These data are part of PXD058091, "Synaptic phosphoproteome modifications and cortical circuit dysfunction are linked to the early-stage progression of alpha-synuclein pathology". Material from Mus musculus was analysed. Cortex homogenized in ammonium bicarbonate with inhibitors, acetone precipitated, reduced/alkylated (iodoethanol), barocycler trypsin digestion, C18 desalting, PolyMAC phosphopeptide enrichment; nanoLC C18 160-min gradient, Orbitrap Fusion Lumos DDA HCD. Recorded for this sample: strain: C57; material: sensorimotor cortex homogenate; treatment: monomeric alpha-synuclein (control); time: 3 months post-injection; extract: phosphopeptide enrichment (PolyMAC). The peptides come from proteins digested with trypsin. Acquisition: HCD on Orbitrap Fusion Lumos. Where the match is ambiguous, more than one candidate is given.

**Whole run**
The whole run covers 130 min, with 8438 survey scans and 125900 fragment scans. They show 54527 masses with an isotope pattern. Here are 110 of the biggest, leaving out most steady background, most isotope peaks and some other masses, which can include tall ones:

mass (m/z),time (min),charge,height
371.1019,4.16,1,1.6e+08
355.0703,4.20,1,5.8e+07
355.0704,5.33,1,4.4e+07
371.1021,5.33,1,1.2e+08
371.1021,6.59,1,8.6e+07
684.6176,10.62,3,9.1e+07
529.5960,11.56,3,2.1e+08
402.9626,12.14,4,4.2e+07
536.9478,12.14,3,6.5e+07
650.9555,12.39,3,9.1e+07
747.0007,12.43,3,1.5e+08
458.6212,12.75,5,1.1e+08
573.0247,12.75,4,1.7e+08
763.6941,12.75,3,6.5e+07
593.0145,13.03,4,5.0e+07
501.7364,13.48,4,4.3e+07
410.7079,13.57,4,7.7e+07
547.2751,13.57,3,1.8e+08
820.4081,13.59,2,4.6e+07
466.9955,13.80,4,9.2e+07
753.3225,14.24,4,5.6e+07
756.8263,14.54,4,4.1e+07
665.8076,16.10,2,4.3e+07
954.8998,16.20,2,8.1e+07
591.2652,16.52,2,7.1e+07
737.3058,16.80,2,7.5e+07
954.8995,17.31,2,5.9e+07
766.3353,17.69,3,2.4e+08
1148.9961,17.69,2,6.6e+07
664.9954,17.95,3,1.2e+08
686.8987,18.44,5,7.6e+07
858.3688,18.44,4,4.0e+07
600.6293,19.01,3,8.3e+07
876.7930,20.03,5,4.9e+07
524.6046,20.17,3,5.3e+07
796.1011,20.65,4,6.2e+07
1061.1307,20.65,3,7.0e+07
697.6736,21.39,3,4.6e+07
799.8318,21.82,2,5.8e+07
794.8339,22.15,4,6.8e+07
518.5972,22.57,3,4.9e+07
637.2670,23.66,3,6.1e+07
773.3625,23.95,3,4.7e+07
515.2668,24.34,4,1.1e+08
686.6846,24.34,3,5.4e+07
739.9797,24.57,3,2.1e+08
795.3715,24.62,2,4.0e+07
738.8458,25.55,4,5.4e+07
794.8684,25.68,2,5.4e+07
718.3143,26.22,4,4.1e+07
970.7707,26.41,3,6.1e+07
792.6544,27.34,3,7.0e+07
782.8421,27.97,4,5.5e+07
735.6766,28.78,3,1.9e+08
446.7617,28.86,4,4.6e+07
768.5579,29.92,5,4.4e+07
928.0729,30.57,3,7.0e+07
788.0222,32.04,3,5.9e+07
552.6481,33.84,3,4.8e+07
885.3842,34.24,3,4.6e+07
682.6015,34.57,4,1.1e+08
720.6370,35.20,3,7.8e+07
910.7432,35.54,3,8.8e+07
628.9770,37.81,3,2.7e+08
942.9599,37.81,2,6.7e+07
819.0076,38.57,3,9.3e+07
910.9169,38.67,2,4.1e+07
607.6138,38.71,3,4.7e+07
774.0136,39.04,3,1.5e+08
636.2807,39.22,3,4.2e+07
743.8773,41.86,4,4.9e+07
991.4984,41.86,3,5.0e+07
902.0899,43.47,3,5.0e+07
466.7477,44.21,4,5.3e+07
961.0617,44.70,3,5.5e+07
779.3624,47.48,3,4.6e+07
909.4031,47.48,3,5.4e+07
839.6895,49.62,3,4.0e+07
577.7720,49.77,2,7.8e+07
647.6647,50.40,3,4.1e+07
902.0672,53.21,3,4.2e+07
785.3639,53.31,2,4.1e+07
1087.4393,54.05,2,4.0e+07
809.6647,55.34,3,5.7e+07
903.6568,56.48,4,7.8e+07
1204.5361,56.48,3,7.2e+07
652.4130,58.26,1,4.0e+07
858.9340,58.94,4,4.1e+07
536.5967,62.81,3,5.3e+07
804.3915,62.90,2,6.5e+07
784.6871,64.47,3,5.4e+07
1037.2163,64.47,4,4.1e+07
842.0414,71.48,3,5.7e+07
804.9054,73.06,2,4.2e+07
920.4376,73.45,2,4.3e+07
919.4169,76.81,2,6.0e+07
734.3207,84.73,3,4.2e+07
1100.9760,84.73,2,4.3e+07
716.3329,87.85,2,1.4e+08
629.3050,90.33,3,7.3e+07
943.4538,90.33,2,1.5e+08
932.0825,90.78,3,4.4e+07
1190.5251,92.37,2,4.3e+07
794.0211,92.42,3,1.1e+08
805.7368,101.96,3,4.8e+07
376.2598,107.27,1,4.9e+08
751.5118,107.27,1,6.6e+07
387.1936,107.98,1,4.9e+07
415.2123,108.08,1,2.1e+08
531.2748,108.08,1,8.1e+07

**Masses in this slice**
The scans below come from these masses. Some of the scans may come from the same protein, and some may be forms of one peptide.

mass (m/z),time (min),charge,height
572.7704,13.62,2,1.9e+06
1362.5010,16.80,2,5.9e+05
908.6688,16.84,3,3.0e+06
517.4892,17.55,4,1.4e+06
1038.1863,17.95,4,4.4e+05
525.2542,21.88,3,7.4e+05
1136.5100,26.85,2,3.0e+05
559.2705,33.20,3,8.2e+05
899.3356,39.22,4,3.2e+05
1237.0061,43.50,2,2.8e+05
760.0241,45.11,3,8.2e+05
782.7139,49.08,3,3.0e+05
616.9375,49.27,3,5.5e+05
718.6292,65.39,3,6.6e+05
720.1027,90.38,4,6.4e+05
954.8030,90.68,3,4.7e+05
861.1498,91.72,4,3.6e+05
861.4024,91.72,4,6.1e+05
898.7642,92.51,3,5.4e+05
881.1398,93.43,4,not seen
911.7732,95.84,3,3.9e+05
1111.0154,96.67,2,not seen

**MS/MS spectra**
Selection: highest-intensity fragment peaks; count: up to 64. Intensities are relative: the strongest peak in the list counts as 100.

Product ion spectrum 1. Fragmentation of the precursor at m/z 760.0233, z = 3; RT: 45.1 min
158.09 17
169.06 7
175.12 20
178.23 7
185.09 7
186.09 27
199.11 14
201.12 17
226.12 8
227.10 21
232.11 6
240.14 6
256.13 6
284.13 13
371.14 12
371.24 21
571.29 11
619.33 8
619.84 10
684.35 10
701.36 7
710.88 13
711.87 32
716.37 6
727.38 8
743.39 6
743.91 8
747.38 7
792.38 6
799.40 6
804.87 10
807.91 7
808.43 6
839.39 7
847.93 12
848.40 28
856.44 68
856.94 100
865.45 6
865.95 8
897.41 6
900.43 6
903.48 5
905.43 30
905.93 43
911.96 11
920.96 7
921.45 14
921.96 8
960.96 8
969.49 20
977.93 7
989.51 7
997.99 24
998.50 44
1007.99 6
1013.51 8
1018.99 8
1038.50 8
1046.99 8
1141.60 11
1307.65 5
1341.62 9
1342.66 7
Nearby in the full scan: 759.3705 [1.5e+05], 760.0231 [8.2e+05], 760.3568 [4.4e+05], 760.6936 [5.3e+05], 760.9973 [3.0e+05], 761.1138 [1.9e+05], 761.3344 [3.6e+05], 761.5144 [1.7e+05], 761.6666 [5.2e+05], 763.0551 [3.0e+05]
Matched peaks: 856.94 [y16-98(2+) M+1], 856.44 [y16-98(2+)], 998.50 [y19-98(2+) M+1], 905.93 [y16(2+) M+1], 905.43 [y16(2+)], 186.09 [b2], 997.99 [y19-98(2+)], 371.24 [y3], 969.49 [y18-98(2+)], 175.12 [y1], 158.09 [a2], 284.13 [internal GPE], 571.29 [internal PETSR], 1141.60 [y11-98], 226.12 [internal AGP], 1046.99 [y19(2+)], 169.06 [b2-17], 920.96 [y17-98(2+)], 807.91 [y15-98(2+)], 747.38 [y7-98], 743.39 [y14-98(2+)], 792.38 [y14(2+)]
Candidate: NAGPEPETSRPSPLGSYS[Phospho]PVR, more likely than not, 75%; else NAGPEPETSRPSPLGS[Phospho]YSPVR, less likely, 20%
These differ only in where the modification sits.

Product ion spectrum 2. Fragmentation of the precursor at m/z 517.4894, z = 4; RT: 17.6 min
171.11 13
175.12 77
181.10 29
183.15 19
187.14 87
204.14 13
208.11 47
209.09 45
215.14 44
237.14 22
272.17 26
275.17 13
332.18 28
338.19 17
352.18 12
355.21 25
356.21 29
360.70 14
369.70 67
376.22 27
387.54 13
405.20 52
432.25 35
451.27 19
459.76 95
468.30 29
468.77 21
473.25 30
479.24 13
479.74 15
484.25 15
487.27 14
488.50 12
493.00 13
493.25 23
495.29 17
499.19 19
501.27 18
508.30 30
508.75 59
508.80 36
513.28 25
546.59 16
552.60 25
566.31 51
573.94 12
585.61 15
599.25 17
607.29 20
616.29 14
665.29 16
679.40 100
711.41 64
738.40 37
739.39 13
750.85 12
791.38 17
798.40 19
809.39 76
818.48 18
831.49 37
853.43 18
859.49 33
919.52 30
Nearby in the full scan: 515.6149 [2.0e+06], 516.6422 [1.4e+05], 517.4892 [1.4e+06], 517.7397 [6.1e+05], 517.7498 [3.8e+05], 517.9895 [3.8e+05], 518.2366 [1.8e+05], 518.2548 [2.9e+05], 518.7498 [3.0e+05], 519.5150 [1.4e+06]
Matched peaks: 187.14 [a2], 809.39 [b8-98], 369.70 [y7(2+)], 405.20 [b8-98(2+)], 215.14 [b2], 738.40 [y7], 376.22 [y4], 513.28 [y5], 493.25 [prec-98(4+) M+1], 451.27 [b4], 853.43 [y8], 665.29 [b12(2+)], 616.29 [b12-98(2+)], 360.70 [y7-18(2+)], 387.54 [y11(3+)], 493.00 [prec-98(4+)], 275.17 [y3], 204.14 [y2]
Candidate: TLVHSSS[Phospho]DGHIDPQHTAGK, about even, 40%; else TLVHSS[Phospho]SDGHIDPQHTAGK, less likely, 30%; else TLVHS[Phospho]SSDGHIDPQHTAGK, less likely, 25%
These differ only in where the modification sits.

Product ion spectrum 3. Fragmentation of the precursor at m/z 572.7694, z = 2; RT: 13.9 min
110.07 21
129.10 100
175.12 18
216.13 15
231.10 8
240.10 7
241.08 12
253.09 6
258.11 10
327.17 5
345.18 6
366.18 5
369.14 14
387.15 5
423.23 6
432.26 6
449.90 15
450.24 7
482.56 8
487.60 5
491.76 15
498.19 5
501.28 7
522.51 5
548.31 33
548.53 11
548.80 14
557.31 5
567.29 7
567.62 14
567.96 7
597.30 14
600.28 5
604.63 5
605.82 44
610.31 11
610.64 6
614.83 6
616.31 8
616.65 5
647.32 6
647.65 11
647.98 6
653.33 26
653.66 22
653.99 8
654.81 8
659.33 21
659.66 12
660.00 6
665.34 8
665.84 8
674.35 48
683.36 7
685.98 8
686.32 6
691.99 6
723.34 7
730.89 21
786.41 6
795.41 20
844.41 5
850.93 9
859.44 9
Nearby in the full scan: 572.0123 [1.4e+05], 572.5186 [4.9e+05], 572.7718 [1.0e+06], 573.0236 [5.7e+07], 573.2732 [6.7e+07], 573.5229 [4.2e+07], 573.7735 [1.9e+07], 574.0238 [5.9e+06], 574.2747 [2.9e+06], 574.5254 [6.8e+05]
Matched peaks: nothing assigned
Candidate: unidentified

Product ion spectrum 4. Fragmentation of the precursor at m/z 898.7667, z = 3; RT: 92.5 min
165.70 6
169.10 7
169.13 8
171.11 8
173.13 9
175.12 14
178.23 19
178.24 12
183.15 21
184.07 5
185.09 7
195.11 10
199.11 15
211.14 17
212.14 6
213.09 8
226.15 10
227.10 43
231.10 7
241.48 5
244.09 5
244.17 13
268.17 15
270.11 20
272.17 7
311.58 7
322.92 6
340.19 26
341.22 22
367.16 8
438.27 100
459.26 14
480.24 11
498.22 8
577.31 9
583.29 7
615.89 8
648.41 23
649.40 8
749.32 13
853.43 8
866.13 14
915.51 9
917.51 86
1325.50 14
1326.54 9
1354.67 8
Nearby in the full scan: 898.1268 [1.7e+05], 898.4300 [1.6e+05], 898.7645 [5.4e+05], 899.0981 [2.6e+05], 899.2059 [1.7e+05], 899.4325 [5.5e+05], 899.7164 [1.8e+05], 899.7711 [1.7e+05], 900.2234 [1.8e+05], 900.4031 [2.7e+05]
Matched peaks: 438.27 [y4], 917.51 [y9], 227.10 [internal PE], 340.19 [internal PEL], 648.41 [y6], 341.22 [y3], 183.15 [internal IP-28], 270.11 [internal PGD], 211.14 [internal IP], 199.11 [internal PE-28], 268.17 [b3], 459.26 [y9(2+)], 1325.50 [b12], 244.17 [y2], 480.24 [internal PGDPL], 226.15 [y2-18], 195.11 [internal PP], 213.09 [internal DP], 367.16 [internal PGDP], 171.11 [b2], 185.09 [internal DP-28]
Candidate: GIPLPT[Phospho]GDTS[Phospho]PEPELLPGDPLPPPK, about even, 45%; else GIPLPTGDT[Phospho]S[Phospho]PEPELLPGDPLPPPK, about even, 40%; else GIPLPT[Phospho]GDT[Phospho]SPEPELLPGDPLPPPK, less likely, 5%
These differ only in where the modification sits.

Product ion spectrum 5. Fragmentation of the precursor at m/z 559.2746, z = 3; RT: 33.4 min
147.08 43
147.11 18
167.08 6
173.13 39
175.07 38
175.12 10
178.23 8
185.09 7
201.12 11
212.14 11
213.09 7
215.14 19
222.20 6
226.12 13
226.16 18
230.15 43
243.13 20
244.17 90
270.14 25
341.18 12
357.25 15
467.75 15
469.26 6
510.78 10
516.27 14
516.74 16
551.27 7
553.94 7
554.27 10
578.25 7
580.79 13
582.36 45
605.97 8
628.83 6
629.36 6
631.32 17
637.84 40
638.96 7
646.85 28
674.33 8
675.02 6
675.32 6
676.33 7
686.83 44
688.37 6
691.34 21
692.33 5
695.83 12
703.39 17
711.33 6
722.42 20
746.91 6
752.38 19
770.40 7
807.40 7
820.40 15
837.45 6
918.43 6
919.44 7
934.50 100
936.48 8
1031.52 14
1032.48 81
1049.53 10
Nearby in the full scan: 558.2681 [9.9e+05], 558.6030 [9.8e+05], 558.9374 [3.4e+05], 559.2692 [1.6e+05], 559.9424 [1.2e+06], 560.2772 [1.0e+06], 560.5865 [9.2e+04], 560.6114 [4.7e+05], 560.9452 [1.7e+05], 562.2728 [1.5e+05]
Matched peaks: nothing assigned
Candidate: unassigned

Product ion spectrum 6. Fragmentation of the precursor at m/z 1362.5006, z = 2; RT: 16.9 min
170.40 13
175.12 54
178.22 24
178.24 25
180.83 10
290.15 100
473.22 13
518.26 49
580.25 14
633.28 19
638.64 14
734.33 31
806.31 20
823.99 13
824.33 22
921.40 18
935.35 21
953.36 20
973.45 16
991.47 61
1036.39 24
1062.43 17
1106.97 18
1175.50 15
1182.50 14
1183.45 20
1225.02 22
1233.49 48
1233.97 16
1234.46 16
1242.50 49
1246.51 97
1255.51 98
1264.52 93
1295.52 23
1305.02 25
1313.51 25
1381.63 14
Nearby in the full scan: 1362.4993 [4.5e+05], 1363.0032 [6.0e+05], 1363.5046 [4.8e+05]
Matched peaks: 290.15 [y2], 1255.51 [y10-18], 991.47 [y8], 175.12 [y1], 518.26 [y4], 734.33 [y6], 1313.51 [prec-98(2+)], 1036.39 [b11-18], 824.33 [b9], 935.35 [b10-18], 1183.45 [b12], 953.36 [b10], 806.31 [b9-18], 633.28 [y5], 973.45 [y8-18], 1175.50 [y10-98]
Candidate: EGEAAGGDHETES[Phospho]TS[Phospho]DKETDIDDR, less likely, 35%; else EGEAAGGDHETES[Phospho]T[Phospho]SDKETDIDDR, less likely, 30%; else EGEAAGGDHETEST[Phospho]S[Phospho]DKETDIDDR, less likely, 20%
These differ only in where the modification sits.

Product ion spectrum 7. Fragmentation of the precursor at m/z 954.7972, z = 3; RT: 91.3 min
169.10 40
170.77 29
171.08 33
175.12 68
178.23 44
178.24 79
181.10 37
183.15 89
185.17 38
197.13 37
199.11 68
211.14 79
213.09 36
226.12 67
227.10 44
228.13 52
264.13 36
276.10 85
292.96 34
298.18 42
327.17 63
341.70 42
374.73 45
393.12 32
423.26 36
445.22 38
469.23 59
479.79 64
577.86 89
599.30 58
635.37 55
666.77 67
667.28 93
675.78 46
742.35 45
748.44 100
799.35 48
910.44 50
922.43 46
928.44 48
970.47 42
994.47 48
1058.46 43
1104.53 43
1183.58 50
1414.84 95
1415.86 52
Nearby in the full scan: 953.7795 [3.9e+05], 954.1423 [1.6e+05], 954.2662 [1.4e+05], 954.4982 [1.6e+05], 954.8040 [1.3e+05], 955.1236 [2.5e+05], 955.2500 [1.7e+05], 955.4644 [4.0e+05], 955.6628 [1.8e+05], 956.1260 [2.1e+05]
Matched peaks: 748.44 [b6], 1414.84 [b12], 577.86 [b10-18(2+)], 175.12 [y1], 479.79 [b8(2+)], 635.37 [b5], 675.78 [y12-98(2+)], 374.73 [b6(2+)], 423.26 [b7(2+)]
Candidate: LRVEHLPLLTIEPPSDS[Phospho]S[Phospho]VELSDR, less likely, 25%; else LRVEHLPLLTIEPPS[Phospho]DS[Phospho]SVELSDR, less likely, 20%; else LRVEHLPLLTIEPPS[Phospho]DSS[Phospho]VELSDR, less likely, 15%; else LRVEHLPLLTIEPPSDS[Phospho]SVELS[Phospho]DR, less likely, 10%
These differ only in where the modification sits.

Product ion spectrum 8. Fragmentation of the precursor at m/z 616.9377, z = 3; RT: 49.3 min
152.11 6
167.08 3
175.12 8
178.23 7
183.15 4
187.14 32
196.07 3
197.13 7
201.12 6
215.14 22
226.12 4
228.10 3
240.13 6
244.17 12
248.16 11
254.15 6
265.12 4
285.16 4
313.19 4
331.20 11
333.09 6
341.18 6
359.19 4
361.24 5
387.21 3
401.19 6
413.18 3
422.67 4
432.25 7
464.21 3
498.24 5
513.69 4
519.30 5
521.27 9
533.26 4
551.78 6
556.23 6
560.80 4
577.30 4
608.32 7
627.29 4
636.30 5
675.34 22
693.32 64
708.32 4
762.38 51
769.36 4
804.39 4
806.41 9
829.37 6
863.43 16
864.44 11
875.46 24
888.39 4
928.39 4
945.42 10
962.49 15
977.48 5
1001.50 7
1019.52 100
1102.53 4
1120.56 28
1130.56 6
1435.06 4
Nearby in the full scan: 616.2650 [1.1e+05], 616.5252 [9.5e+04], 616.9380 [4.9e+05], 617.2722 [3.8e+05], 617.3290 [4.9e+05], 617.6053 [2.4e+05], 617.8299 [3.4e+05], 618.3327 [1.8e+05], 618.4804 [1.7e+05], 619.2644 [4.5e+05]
Matched peaks: 693.32 [y6], 863.43 [y8], 248.16 [y2], 945.42 [b9-98], 521.27 [y4], 806.41 [y7], 977.48 [y9], 361.24 [y3], 498.24 [b5-98], 636.30 [y5], 627.29 [y11(2+)], 769.36 [y13(2+)], 888.39 [b8-98], 285.16 [internal NGL], 513.69 [b9-17(2+)]
Candidate: GSS[Phospho]QREFNGLGDC[Carbamidomethyl]LTK, about even, 55%; else GS[Phospho]SQREFNGLGDC[Carbamidomethyl]LTK, about even, 40%
These differ only in where the modification sits.
Apparently also in the isolation window: LTGSLSGWTSPK (2+, m/z 617.33): 215.14 [b2], 244.17 [y2], 331.20 [y3], 359.19 [b4], 432.25 [y4], 675.34 [y6], 762.38 [y7], 875.46 [y8], 962.49 [y9], 1019.52 [y10], 1120.56 [y11]

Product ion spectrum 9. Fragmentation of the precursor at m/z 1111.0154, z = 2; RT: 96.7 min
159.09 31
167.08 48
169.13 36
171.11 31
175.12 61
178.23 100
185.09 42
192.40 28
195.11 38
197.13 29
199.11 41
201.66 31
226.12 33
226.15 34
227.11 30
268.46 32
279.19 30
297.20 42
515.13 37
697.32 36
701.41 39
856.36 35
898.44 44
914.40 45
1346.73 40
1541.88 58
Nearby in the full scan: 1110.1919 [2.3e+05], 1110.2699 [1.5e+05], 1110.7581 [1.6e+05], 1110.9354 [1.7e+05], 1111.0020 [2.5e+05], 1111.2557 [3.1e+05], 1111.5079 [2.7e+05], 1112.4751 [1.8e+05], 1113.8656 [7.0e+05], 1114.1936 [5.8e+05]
Matched peaks: nothing assigned
Candidate: no peptide assigned

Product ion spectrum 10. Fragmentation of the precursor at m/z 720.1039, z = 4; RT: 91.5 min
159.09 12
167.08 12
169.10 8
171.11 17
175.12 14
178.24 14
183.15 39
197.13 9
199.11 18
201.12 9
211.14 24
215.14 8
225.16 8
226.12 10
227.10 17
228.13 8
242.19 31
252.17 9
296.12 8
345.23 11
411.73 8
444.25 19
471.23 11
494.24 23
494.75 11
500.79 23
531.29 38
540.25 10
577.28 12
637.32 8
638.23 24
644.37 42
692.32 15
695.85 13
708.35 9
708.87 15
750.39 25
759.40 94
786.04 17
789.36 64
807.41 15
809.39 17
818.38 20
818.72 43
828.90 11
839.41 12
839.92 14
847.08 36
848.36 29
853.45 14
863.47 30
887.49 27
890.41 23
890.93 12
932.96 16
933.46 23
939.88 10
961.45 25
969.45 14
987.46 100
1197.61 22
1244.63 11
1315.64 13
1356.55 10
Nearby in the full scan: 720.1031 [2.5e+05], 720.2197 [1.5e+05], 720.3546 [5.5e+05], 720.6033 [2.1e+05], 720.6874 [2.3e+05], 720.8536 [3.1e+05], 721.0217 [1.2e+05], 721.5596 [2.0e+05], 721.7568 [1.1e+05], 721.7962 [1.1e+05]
Matched peaks: 759.40 [y7], 644.37 [y6], 531.29 [y5], 242.19 [b2], 887.49 [y8], 500.79 [y9(2+)], 933.46 [y16(2+) M+1], 890.41 [b15-98(2+)], 444.25 [y8(2+)], 786.04 [y20(3+)], 932.96 [y16(2+)], 708.87 [y13(2+)], 175.12 [y1], 839.92 [y15(2+)], 159.09 [immonium W], 345.23 [y3], 225.16 [b2-17]
Candidate: LKIS[Phospho]PEQHWDFTAEDLKDLGEIGR, almost certain, 99%

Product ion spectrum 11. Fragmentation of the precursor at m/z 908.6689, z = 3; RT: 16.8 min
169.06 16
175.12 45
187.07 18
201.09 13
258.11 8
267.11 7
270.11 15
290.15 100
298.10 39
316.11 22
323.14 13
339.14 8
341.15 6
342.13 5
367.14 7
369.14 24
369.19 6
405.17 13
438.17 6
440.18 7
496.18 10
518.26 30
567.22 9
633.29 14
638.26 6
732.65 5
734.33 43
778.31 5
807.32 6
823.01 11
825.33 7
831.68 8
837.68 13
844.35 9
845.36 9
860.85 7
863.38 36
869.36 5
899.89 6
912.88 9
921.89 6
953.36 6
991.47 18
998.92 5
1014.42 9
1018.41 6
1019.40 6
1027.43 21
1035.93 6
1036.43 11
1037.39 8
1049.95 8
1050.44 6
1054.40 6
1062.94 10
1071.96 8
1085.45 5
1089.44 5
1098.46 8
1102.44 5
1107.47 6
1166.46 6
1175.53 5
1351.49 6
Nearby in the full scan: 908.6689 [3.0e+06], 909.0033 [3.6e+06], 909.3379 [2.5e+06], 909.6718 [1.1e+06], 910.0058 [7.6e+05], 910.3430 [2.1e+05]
Matched peaks: 290.15 [y2], 175.12 [y1], 734.33 [y6], 298.10 [b3-18], 863.38 [y7], 518.26 [y4], 369.14 [b4-18], 316.11 [b3], 187.07 [b2], 991.47 [y8], 169.06 [b2-18], 633.29 [y5], 201.09 [internal EA], 405.17 [y3], 845.36 [y7-18], 258.11 [internal GEA], 440.18 [b5-18], 267.11 [internal HE], 367.14 [internal GGDH], 1054.40 [b11], 953.36 [b10], 1175.53 [y10-98]
Candidate: EGEAAGGDHETES[Phospho]TS[Phospho]DKETDIDDR, about even, 45%; else EGEAAGGDHETEST[Phospho]S[Phospho]DKETDIDDR, less likely, 35%; else EGEAAGGDHETES[Phospho]T[Phospho]SDKETDIDDR, less likely, 10%; else EGEAAGGDHET[Phospho]ESTS[Phospho]DKETDIDDR, less likely, 5%
These differ only in where the modification sits.

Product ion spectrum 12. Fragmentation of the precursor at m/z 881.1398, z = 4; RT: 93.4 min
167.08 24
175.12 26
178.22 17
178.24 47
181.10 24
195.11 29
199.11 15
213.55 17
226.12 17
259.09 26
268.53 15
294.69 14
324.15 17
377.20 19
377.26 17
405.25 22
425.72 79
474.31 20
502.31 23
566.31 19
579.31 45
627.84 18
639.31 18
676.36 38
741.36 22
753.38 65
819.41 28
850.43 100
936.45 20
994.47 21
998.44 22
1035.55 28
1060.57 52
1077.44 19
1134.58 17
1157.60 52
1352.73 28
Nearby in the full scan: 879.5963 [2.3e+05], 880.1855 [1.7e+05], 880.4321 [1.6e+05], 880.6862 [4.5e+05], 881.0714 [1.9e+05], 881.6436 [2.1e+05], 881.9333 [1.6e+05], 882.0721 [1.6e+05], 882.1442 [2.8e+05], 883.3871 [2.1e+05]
Matched peaks: 850.43 [y7], 425.72 [y7(2+)], 753.38 [y6], 1157.60 [y10], 1060.57 [y9], 579.31 [y10(2+)], 676.36 [y12(2+)], 195.11 [internal PP], 259.09 [internal EE], 175.12 [y1], 405.25 [internal PPPL], 377.20 [y6(2+)], 627.84 [y11(2+)], 639.31 [y5-17], 324.15 [internal PPE]
Candidate: GSS[Phospho]IHS[Phospho]GPEELPT[Phospho]PPEPAFPPPPLPPWASHR, less likely, 20%; else GS[Phospho]SIHS[Phospho]GPEELPT[Phospho]PPEPAFPPPPLPPWASHR, less likely, 15%; else GS[Phospho]S[Phospho]IHSGPEELPT[Phospho]PPEPAFPPPPLPPWASHR, less likely, 15%; else GS[Phospho]S[Phospho]IHS[Phospho]GPEELPTPPEPAFPPPPLPPWASHR, less likely, 5%
These differ only in where the modification sits.

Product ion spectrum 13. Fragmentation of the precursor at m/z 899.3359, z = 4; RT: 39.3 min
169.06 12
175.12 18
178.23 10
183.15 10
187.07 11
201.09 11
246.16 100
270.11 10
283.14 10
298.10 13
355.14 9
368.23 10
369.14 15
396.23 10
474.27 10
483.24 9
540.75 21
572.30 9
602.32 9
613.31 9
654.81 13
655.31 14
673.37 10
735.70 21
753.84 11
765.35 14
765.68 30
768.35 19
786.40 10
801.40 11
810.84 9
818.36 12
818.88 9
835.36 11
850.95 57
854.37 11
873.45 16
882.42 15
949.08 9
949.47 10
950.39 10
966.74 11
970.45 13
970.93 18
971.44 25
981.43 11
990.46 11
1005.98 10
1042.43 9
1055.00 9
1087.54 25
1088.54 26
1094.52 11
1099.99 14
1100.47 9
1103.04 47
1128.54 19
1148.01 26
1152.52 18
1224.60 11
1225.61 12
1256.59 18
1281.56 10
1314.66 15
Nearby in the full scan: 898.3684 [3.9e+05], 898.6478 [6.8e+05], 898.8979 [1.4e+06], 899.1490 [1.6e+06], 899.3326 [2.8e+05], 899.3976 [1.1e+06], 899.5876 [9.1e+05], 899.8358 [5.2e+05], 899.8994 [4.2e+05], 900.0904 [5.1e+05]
Matched peaks: 246.16 [y2], 540.75 [y9(2+)], 175.12 [y1], 882.42 [y15-98(2+)], 369.14 [b4-18], 298.10 [b3-18], 654.81 [y11(2+)], 169.06 [b2-18], 818.36 [y14-98(2+)], 753.84 [y13-98(2+)], 187.07 [b2], 474.27 [y4], 483.24 [y8(2+)]
Candidate: EGEAAGGDHETES[Phospho]TS[Phospho]DKET[Phospho]DIDDRYGDLDAR, less likely, 20%; else EGEAAGGDHET[Phospho]ESTS[Phospho]DKET[Phospho]DIDDRYGDLDAR, less likely, 15%; else EGEAAGGDHET[Phospho]ES[Phospho]TSDKET[Phospho]DIDDRYGDLDAR, less likely, 15%; else EGEAAGGDHETES[Phospho]T[Phospho]SDKET[Phospho]DIDDRYGDLDAR, less likely, 15%
These differ only in where the modification sits.

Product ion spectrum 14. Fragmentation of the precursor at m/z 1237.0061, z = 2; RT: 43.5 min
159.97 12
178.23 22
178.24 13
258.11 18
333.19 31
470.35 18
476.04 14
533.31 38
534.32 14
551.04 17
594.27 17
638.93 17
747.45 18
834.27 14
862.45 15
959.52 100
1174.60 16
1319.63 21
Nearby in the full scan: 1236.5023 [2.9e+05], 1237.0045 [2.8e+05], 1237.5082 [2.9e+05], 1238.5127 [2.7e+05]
Matched peaks: 959.52 [y9], 533.31 [y5], 333.19 [y3], 747.45 [y7], 1174.60 [y11]
Candidate: DGVEDGDSQGDGS[Phospho]SQPDTISIASR, less likely, 30%; else DGVEDGDS[Phospho]QGDGSSQPDTISIASR, less likely, 25%; else DGVEDGDSQGDGSS[Phospho]QPDTISIASR, less likely, 5%
These differ only in where the modification sits.

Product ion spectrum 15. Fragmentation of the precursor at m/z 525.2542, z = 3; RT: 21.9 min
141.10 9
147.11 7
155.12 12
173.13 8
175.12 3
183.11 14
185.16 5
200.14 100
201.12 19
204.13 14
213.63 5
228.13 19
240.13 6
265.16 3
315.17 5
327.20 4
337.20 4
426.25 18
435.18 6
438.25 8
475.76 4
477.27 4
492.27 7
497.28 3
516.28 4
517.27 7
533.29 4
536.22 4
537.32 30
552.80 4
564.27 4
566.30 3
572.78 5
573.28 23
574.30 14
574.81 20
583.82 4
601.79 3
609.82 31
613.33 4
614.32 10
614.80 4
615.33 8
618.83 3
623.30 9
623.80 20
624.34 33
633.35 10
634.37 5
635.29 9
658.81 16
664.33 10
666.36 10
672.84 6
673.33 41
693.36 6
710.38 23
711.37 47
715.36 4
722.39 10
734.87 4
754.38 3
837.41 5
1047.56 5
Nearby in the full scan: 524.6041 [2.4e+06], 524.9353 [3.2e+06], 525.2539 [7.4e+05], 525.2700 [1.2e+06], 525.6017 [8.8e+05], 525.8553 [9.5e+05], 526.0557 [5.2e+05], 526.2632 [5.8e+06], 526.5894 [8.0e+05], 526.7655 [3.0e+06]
Matched peaks: 609.82 [y13-98(2+)], 574.81 [b13-98(2+) M+1], 426.25 [y4], 658.81 [y13(2+)], 574.30 [b13-98(2+)], 666.36 [y14-98(2+)], 722.39 [y8], 623.30 [y12(2+)], 240.13 [b3-18], 213.63 [y4(2+)], 715.36 [y14(2+)], 497.28 [y5], 175.12 [y1], 754.38 [b8-98]
Candidate: GSLAERAS[Phospho]PGAAPGPR, almost certain, 99%

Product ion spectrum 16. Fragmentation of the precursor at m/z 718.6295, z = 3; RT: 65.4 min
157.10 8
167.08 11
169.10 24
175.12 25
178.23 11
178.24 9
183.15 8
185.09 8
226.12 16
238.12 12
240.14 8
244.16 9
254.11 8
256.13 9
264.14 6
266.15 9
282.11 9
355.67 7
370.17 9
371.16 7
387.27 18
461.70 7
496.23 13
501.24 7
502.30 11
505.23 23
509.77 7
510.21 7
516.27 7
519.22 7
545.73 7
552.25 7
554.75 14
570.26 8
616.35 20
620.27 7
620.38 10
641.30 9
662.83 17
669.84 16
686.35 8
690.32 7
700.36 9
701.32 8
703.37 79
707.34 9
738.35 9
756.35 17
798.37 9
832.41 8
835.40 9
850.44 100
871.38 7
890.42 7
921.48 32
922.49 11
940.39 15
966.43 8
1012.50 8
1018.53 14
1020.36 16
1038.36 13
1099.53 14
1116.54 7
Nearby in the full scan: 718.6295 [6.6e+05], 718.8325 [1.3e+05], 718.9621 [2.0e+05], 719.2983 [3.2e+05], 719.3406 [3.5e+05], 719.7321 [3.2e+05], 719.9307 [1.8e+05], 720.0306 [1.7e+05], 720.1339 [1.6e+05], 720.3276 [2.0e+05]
Matched peaks: 850.44 [y7], 703.37 [y6], 921.48 [y8], 175.12 [y1], 169.10 [internal PA], 616.35 [y5], 387.27 [y3], 756.35 [b6-98], 1018.53 [y9], 1038.36 [b8-98], 502.30 [y4], 370.17 [b3-17], 570.26 [b5-98], 686.35 [y6-17], 501.24 [b4], 509.77 [y9(2+)]
Candidate: ETRNS[Phospho]WDS[Phospho]PAFSNDVIR, highly likely, 95%; else ET[Phospho]RNSWDS[Phospho]PAFSNDVIR, less likely, 5%
These differ only in where the modification sits.

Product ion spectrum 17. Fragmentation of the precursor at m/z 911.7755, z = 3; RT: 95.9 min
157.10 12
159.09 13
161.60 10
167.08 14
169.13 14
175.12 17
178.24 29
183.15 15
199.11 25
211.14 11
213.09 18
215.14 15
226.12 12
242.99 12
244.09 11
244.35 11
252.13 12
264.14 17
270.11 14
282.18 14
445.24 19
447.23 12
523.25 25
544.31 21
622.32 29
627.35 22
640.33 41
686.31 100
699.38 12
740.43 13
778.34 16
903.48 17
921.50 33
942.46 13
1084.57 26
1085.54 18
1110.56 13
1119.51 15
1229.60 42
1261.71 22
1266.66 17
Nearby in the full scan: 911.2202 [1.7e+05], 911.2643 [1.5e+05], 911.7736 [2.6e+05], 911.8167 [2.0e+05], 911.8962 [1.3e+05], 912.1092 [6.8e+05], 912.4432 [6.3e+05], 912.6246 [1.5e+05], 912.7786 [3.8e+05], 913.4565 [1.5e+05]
Matched peaks: 686.31 [y7], 640.33 [b7], 921.50 [b10], 622.32 [b7-18], 1084.57 [b11], 523.25 [b6-18], 544.31 [internal PLAYV], 445.24 [internal PLAY], 1266.66 [b13-18], 903.48 [b10-18], 270.11 [b3], 282.18 [internal PLA], 252.13 [internal PPG], 244.09 [y2-17]
Candidate: GPDTGLVPLAYVTLTPTPSS[Phospho]PPGSSQN, less likely, 20%; else GPDTGLVPLAYVTLTPT[Phospho]PSSPPGSSQN, less likely, 20%; else GPDTGLVPLAYVTLT[Phospho]PTPSSPPGSSQN, less likely, 10%; else GPDTGLVPLAYVTLTPTPS[Phospho]SPPGSSQN, less likely, 5%
These differ only in where the modification sits.

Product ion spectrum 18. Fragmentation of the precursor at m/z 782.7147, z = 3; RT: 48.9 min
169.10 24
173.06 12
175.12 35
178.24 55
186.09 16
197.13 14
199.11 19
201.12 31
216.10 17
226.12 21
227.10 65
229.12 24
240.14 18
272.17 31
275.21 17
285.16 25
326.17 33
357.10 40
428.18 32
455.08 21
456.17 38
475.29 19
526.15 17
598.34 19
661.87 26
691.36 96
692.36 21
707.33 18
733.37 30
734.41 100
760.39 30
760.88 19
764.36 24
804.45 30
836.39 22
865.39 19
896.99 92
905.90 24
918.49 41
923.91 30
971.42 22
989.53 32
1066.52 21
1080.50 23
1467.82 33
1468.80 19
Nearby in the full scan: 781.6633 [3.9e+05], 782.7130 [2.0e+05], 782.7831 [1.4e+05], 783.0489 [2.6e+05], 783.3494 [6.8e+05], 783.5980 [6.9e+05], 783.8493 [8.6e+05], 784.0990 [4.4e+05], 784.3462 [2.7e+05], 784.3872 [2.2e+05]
Matched peaks: 734.41 [y13(2+)], 896.99 [y16(2+)], 357.10 [b4-98], 456.17 [b5-98], 326.17 [internal VPE], 1467.82 [y13], 455.08 [b4], 275.21 [y2], 173.06 [b2]
Candidate: GDS[Phospho]DVPEVPPSSDRTPEILKK, highly likely, 90%

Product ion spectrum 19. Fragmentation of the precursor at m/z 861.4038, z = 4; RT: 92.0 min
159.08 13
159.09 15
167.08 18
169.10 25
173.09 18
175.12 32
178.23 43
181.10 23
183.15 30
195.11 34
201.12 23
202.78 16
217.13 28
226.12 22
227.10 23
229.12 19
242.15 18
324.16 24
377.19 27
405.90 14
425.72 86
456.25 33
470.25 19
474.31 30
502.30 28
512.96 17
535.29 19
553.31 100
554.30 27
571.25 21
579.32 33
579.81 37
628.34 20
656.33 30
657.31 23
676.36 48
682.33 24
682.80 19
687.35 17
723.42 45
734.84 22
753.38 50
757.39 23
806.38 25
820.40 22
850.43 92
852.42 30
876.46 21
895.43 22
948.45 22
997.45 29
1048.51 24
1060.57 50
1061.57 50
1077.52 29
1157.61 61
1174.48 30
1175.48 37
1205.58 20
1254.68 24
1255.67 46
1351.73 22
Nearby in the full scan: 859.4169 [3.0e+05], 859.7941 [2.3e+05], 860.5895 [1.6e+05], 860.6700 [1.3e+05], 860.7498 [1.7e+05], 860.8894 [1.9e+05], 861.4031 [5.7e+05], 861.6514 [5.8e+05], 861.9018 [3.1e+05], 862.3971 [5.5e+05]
Matched peaks: 850.43 [y7], 425.72 [y7(2+)], 1157.61 [y10], 1061.57 [y9 M+1], 753.38 [y6], 1060.57 [y9], 676.36 [y12(2+)], 579.81 [y10(2+) M+1], 1175.48 [b11 M+1], 579.32 [y10(2+)], 175.12 [y1], 1174.48 [b11], 656.33 [y5], 1077.52 [y19-17(2+)], 502.30 [internal PPPPL], 377.19 [y6(2+)], 324.16 [internal PPE], 1254.68 [y11], 1351.73 [y12], 470.25 [y4], 159.09 [immonium W]
Candidate: GSSIHS[Phospho]GPEELPT[Phospho]PPEPAFPPPPLPPWASHR at M+1, less likely, 30%; else GSS[Phospho]IHSGPEELPT[Phospho]PPEPAFPPPPLPPWASHR at M+1, less likely, 30%; else GS[Phospho]SIHSGPEELPT[Phospho]PPEPAFPPPPLPPWASHR at M+1, less likely, 20%
These differ only in where the modification sits.

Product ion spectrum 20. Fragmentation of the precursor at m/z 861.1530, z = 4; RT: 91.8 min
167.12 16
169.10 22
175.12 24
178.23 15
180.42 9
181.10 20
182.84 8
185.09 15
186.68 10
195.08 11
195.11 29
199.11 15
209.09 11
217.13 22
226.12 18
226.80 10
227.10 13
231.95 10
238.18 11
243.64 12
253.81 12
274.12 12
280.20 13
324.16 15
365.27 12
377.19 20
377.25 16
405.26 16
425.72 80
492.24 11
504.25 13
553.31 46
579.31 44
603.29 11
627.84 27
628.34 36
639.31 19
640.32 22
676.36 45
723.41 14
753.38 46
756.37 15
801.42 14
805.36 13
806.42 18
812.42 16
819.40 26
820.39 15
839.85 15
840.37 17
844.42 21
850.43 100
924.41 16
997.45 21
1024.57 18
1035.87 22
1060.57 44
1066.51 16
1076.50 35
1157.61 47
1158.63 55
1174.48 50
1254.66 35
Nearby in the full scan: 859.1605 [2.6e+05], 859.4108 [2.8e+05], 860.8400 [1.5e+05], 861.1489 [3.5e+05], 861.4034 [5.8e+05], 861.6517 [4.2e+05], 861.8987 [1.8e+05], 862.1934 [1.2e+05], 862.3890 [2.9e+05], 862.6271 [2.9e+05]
Matched peaks: 850.43 [y7], 425.72 [y7(2+)], 1174.48 [b11], 1157.61 [y10], 753.38 [y6], 676.36 [y12(2+)], 579.31 [y10(2+)], 1060.57 [y9], 628.34 [y11(2+) M+1], 1076.50 [b11-98], 1254.66 [y11], 195.11 [internal PP], 627.84 [y11(2+)], 175.12 [y1], 169.10 [internal PA], 377.19 [y6(2+)], 639.31 [internal PPEPAF], 167.12 [internal PP-28], 199.11 [internal PE-28], 324.16 [internal PPE], 227.10 [internal PE], 209.09 [internal PE-18]
Candidate: GSSIHS[Phospho]GPEELPT[Phospho]PPEPAFPPPPLPPWASHR, less likely, 35%; else GSS[Phospho]IHSGPEELPT[Phospho]PPEPAFPPPPLPPWASHR, less likely, 30%; else GS[Phospho]SIHSGPEELPT[Phospho]PPEPAFPPPPLPPWASHR, less likely, 20%
These differ only in where the modification sits.

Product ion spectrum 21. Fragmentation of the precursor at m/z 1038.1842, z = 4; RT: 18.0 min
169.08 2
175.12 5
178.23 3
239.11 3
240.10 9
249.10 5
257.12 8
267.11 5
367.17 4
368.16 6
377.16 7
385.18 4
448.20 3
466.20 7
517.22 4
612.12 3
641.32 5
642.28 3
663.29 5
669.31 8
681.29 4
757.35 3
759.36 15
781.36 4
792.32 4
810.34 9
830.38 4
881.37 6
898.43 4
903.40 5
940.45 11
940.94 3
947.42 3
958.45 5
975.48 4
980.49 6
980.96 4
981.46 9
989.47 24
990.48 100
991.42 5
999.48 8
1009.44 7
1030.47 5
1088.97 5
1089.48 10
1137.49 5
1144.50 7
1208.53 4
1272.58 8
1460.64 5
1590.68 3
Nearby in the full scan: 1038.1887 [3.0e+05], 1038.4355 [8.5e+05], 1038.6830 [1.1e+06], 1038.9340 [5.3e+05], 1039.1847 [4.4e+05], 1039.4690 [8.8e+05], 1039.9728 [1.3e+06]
Matched peaks: 810.34 [b7], 669.31 [y5], 377.16 [b3-18], 1009.44 [b9], 466.20 [b4], 881.37 [b8], 267.11 [b2], 249.10 [b2-18], 991.42 [b9-18], 663.29 [b6-18], 1137.49 [b10], 175.12 [y1], 367.17 [a3], 792.32 [b7-18], 681.29 [b6], 385.18 [internal QQQ], 1590.68 [y12], 239.11 [a2], 448.20 [b4-18]
Candidate: EHQASQEAQQQQQQQGLSDQDS[Phospho]PDEKERS[Phospho]PEMHR, about even, 50%; else EHQASQEAQQQQQQQGLS[Phospho]DQDSPDEKERS[Phospho]PEMHR, less likely, 30%; else EHQASQEAQQQQQQQGLS[Phospho]DQDS[Phospho]PDEKERSPEMHR, less likely, 5%
These differ only in where the modification sits.
Apparently also in the isolation window: AGEASAESTGAADGAAPEEGEAK (2+, m/z 1038.46): 830.38 [y8], 958.45 [y10], 1144.50 [y12], 1460.64 [y16]

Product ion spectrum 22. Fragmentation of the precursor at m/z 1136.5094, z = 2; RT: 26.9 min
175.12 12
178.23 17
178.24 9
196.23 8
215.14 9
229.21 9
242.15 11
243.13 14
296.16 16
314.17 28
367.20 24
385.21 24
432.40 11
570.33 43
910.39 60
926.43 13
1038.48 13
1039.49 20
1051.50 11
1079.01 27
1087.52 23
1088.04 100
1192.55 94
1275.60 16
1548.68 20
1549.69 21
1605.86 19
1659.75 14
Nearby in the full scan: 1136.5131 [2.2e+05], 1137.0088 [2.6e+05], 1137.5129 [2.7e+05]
Matched peaks: 1192.55 [y13], 910.39 [y10], 314.17 [b3], 385.21 [b4], 367.20 [b4-18], 1087.52 [prec-98(2+)], 1549.69 [y17-98 M+1], 1548.68 [y17-98], 296.16 [b3-18], 1275.60 [y14-98], 243.13 [b2], 1038.48 [y11], 175.12 [y1], 242.15 [internal LQ], 215.14 [a2]
Candidate: ELAALQGSET[Phospho]PGKGGGSSSSSER, more likely than not, 80%; else ELAALQGS[Phospho]ETPGKGGGSSSSSER, less likely, 10%
These differ only in where the modification sits.

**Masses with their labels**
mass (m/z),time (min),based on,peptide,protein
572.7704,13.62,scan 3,no label,-
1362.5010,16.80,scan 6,EGEAAGGDHETES[Phospho]TS[Phospho]DKETDIDDR (only a guess),"Cds1, if the peptide is right"
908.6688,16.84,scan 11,EGEAAGGDHETES[Phospho]TS[Phospho]DKETDIDDR (site uncertain),Cds1
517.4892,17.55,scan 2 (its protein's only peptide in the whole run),TLVHSSS[Phospho]DGHIDPQHTAGK (site uncertain),Tab3 (rests on one peptide)
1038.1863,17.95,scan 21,EHQASQEAQQQQQQQGLSDQDS[Phospho]PDEKERS[Phospho]PEMHR (site uncertain),Tmcc2
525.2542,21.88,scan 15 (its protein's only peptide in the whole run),GSLAERAS[Phospho]PGAAPGPR,Lrrc75a (rests on one peptide)
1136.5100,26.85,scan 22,ELAALQGSET[Phospho]PGKGGGSSSSSER (site uncertain),Chrm1
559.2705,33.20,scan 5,no label,-
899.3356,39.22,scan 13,EGEAAGGDHETES[Phospho]TS[Phospho]DKET[Phospho]DIDDRYGDLDAR (only a guess),"Cds1, if the peptide is right"
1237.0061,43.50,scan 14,DGVEDGDSQGDGS[Phospho]SQPDTISIASR (only a guess),"Kalrn, if the peptide is right"
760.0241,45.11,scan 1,NAGPEPETSRPSPLGSYS[Phospho]PVR (site uncertain),Rusc2
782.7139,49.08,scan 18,GDS[Phospho]DVPEVPPSSDRTPEILKK,Cds1
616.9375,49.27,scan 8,GSS[Phospho]QREFNGLGDC[Carbamidomethyl]LTK (site uncertain),Slc25a4
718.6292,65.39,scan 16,ETRNS[Phospho]WDS[Phospho]PAFSNDVIR (site uncertain),Iqsec1
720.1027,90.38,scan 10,LKIS[Phospho]PEQHWDFTAEDLKDLGEIGR,Map2k4
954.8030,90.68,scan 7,LRVEHLPLLTIEPPSDS[Phospho]S[Phospho]VELSDR (only a guess),"Iqsec1, if the peptide is right"
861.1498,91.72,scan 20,GSSIHS[Phospho]GPEELPT[Phospho]PPEPAFPPPPLPPWASHR (site uncertain),Rab11fip5
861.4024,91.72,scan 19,GSSIHS[Phospho]GPEELPT[Phospho]PPEPAFPPPPLPPWASHR at M+1 (only a guess),"Rab11fip5, if the peptide is right"
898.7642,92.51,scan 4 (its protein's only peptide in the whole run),GIPLPT[Phospho]GDTS[Phospho]PEPELLPGDPLPPPK (site uncertain),Eif3g (rests on one peptide)
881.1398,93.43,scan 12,GSS[Phospho]IHS[Phospho]GPEELPT[Phospho]PPEPAFPPPPLPPWASHR (only a guess),"Rab11fip5, if the peptide is right"
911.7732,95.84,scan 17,GPDTGLVPLAYVTLTPTPSS[Phospho]PPGSSQN (only a guess),"Rusc2, if the peptide is right"
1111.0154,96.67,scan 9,no label,-

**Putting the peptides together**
- Scans 11 and 18: 2 peptides of Phosphatidate cytidylyltransferase 1 (Cds1, P98191). These scans cover residues 23-46 and 54-74 of its 461 residues. Scans 6 and 13 may belong here too.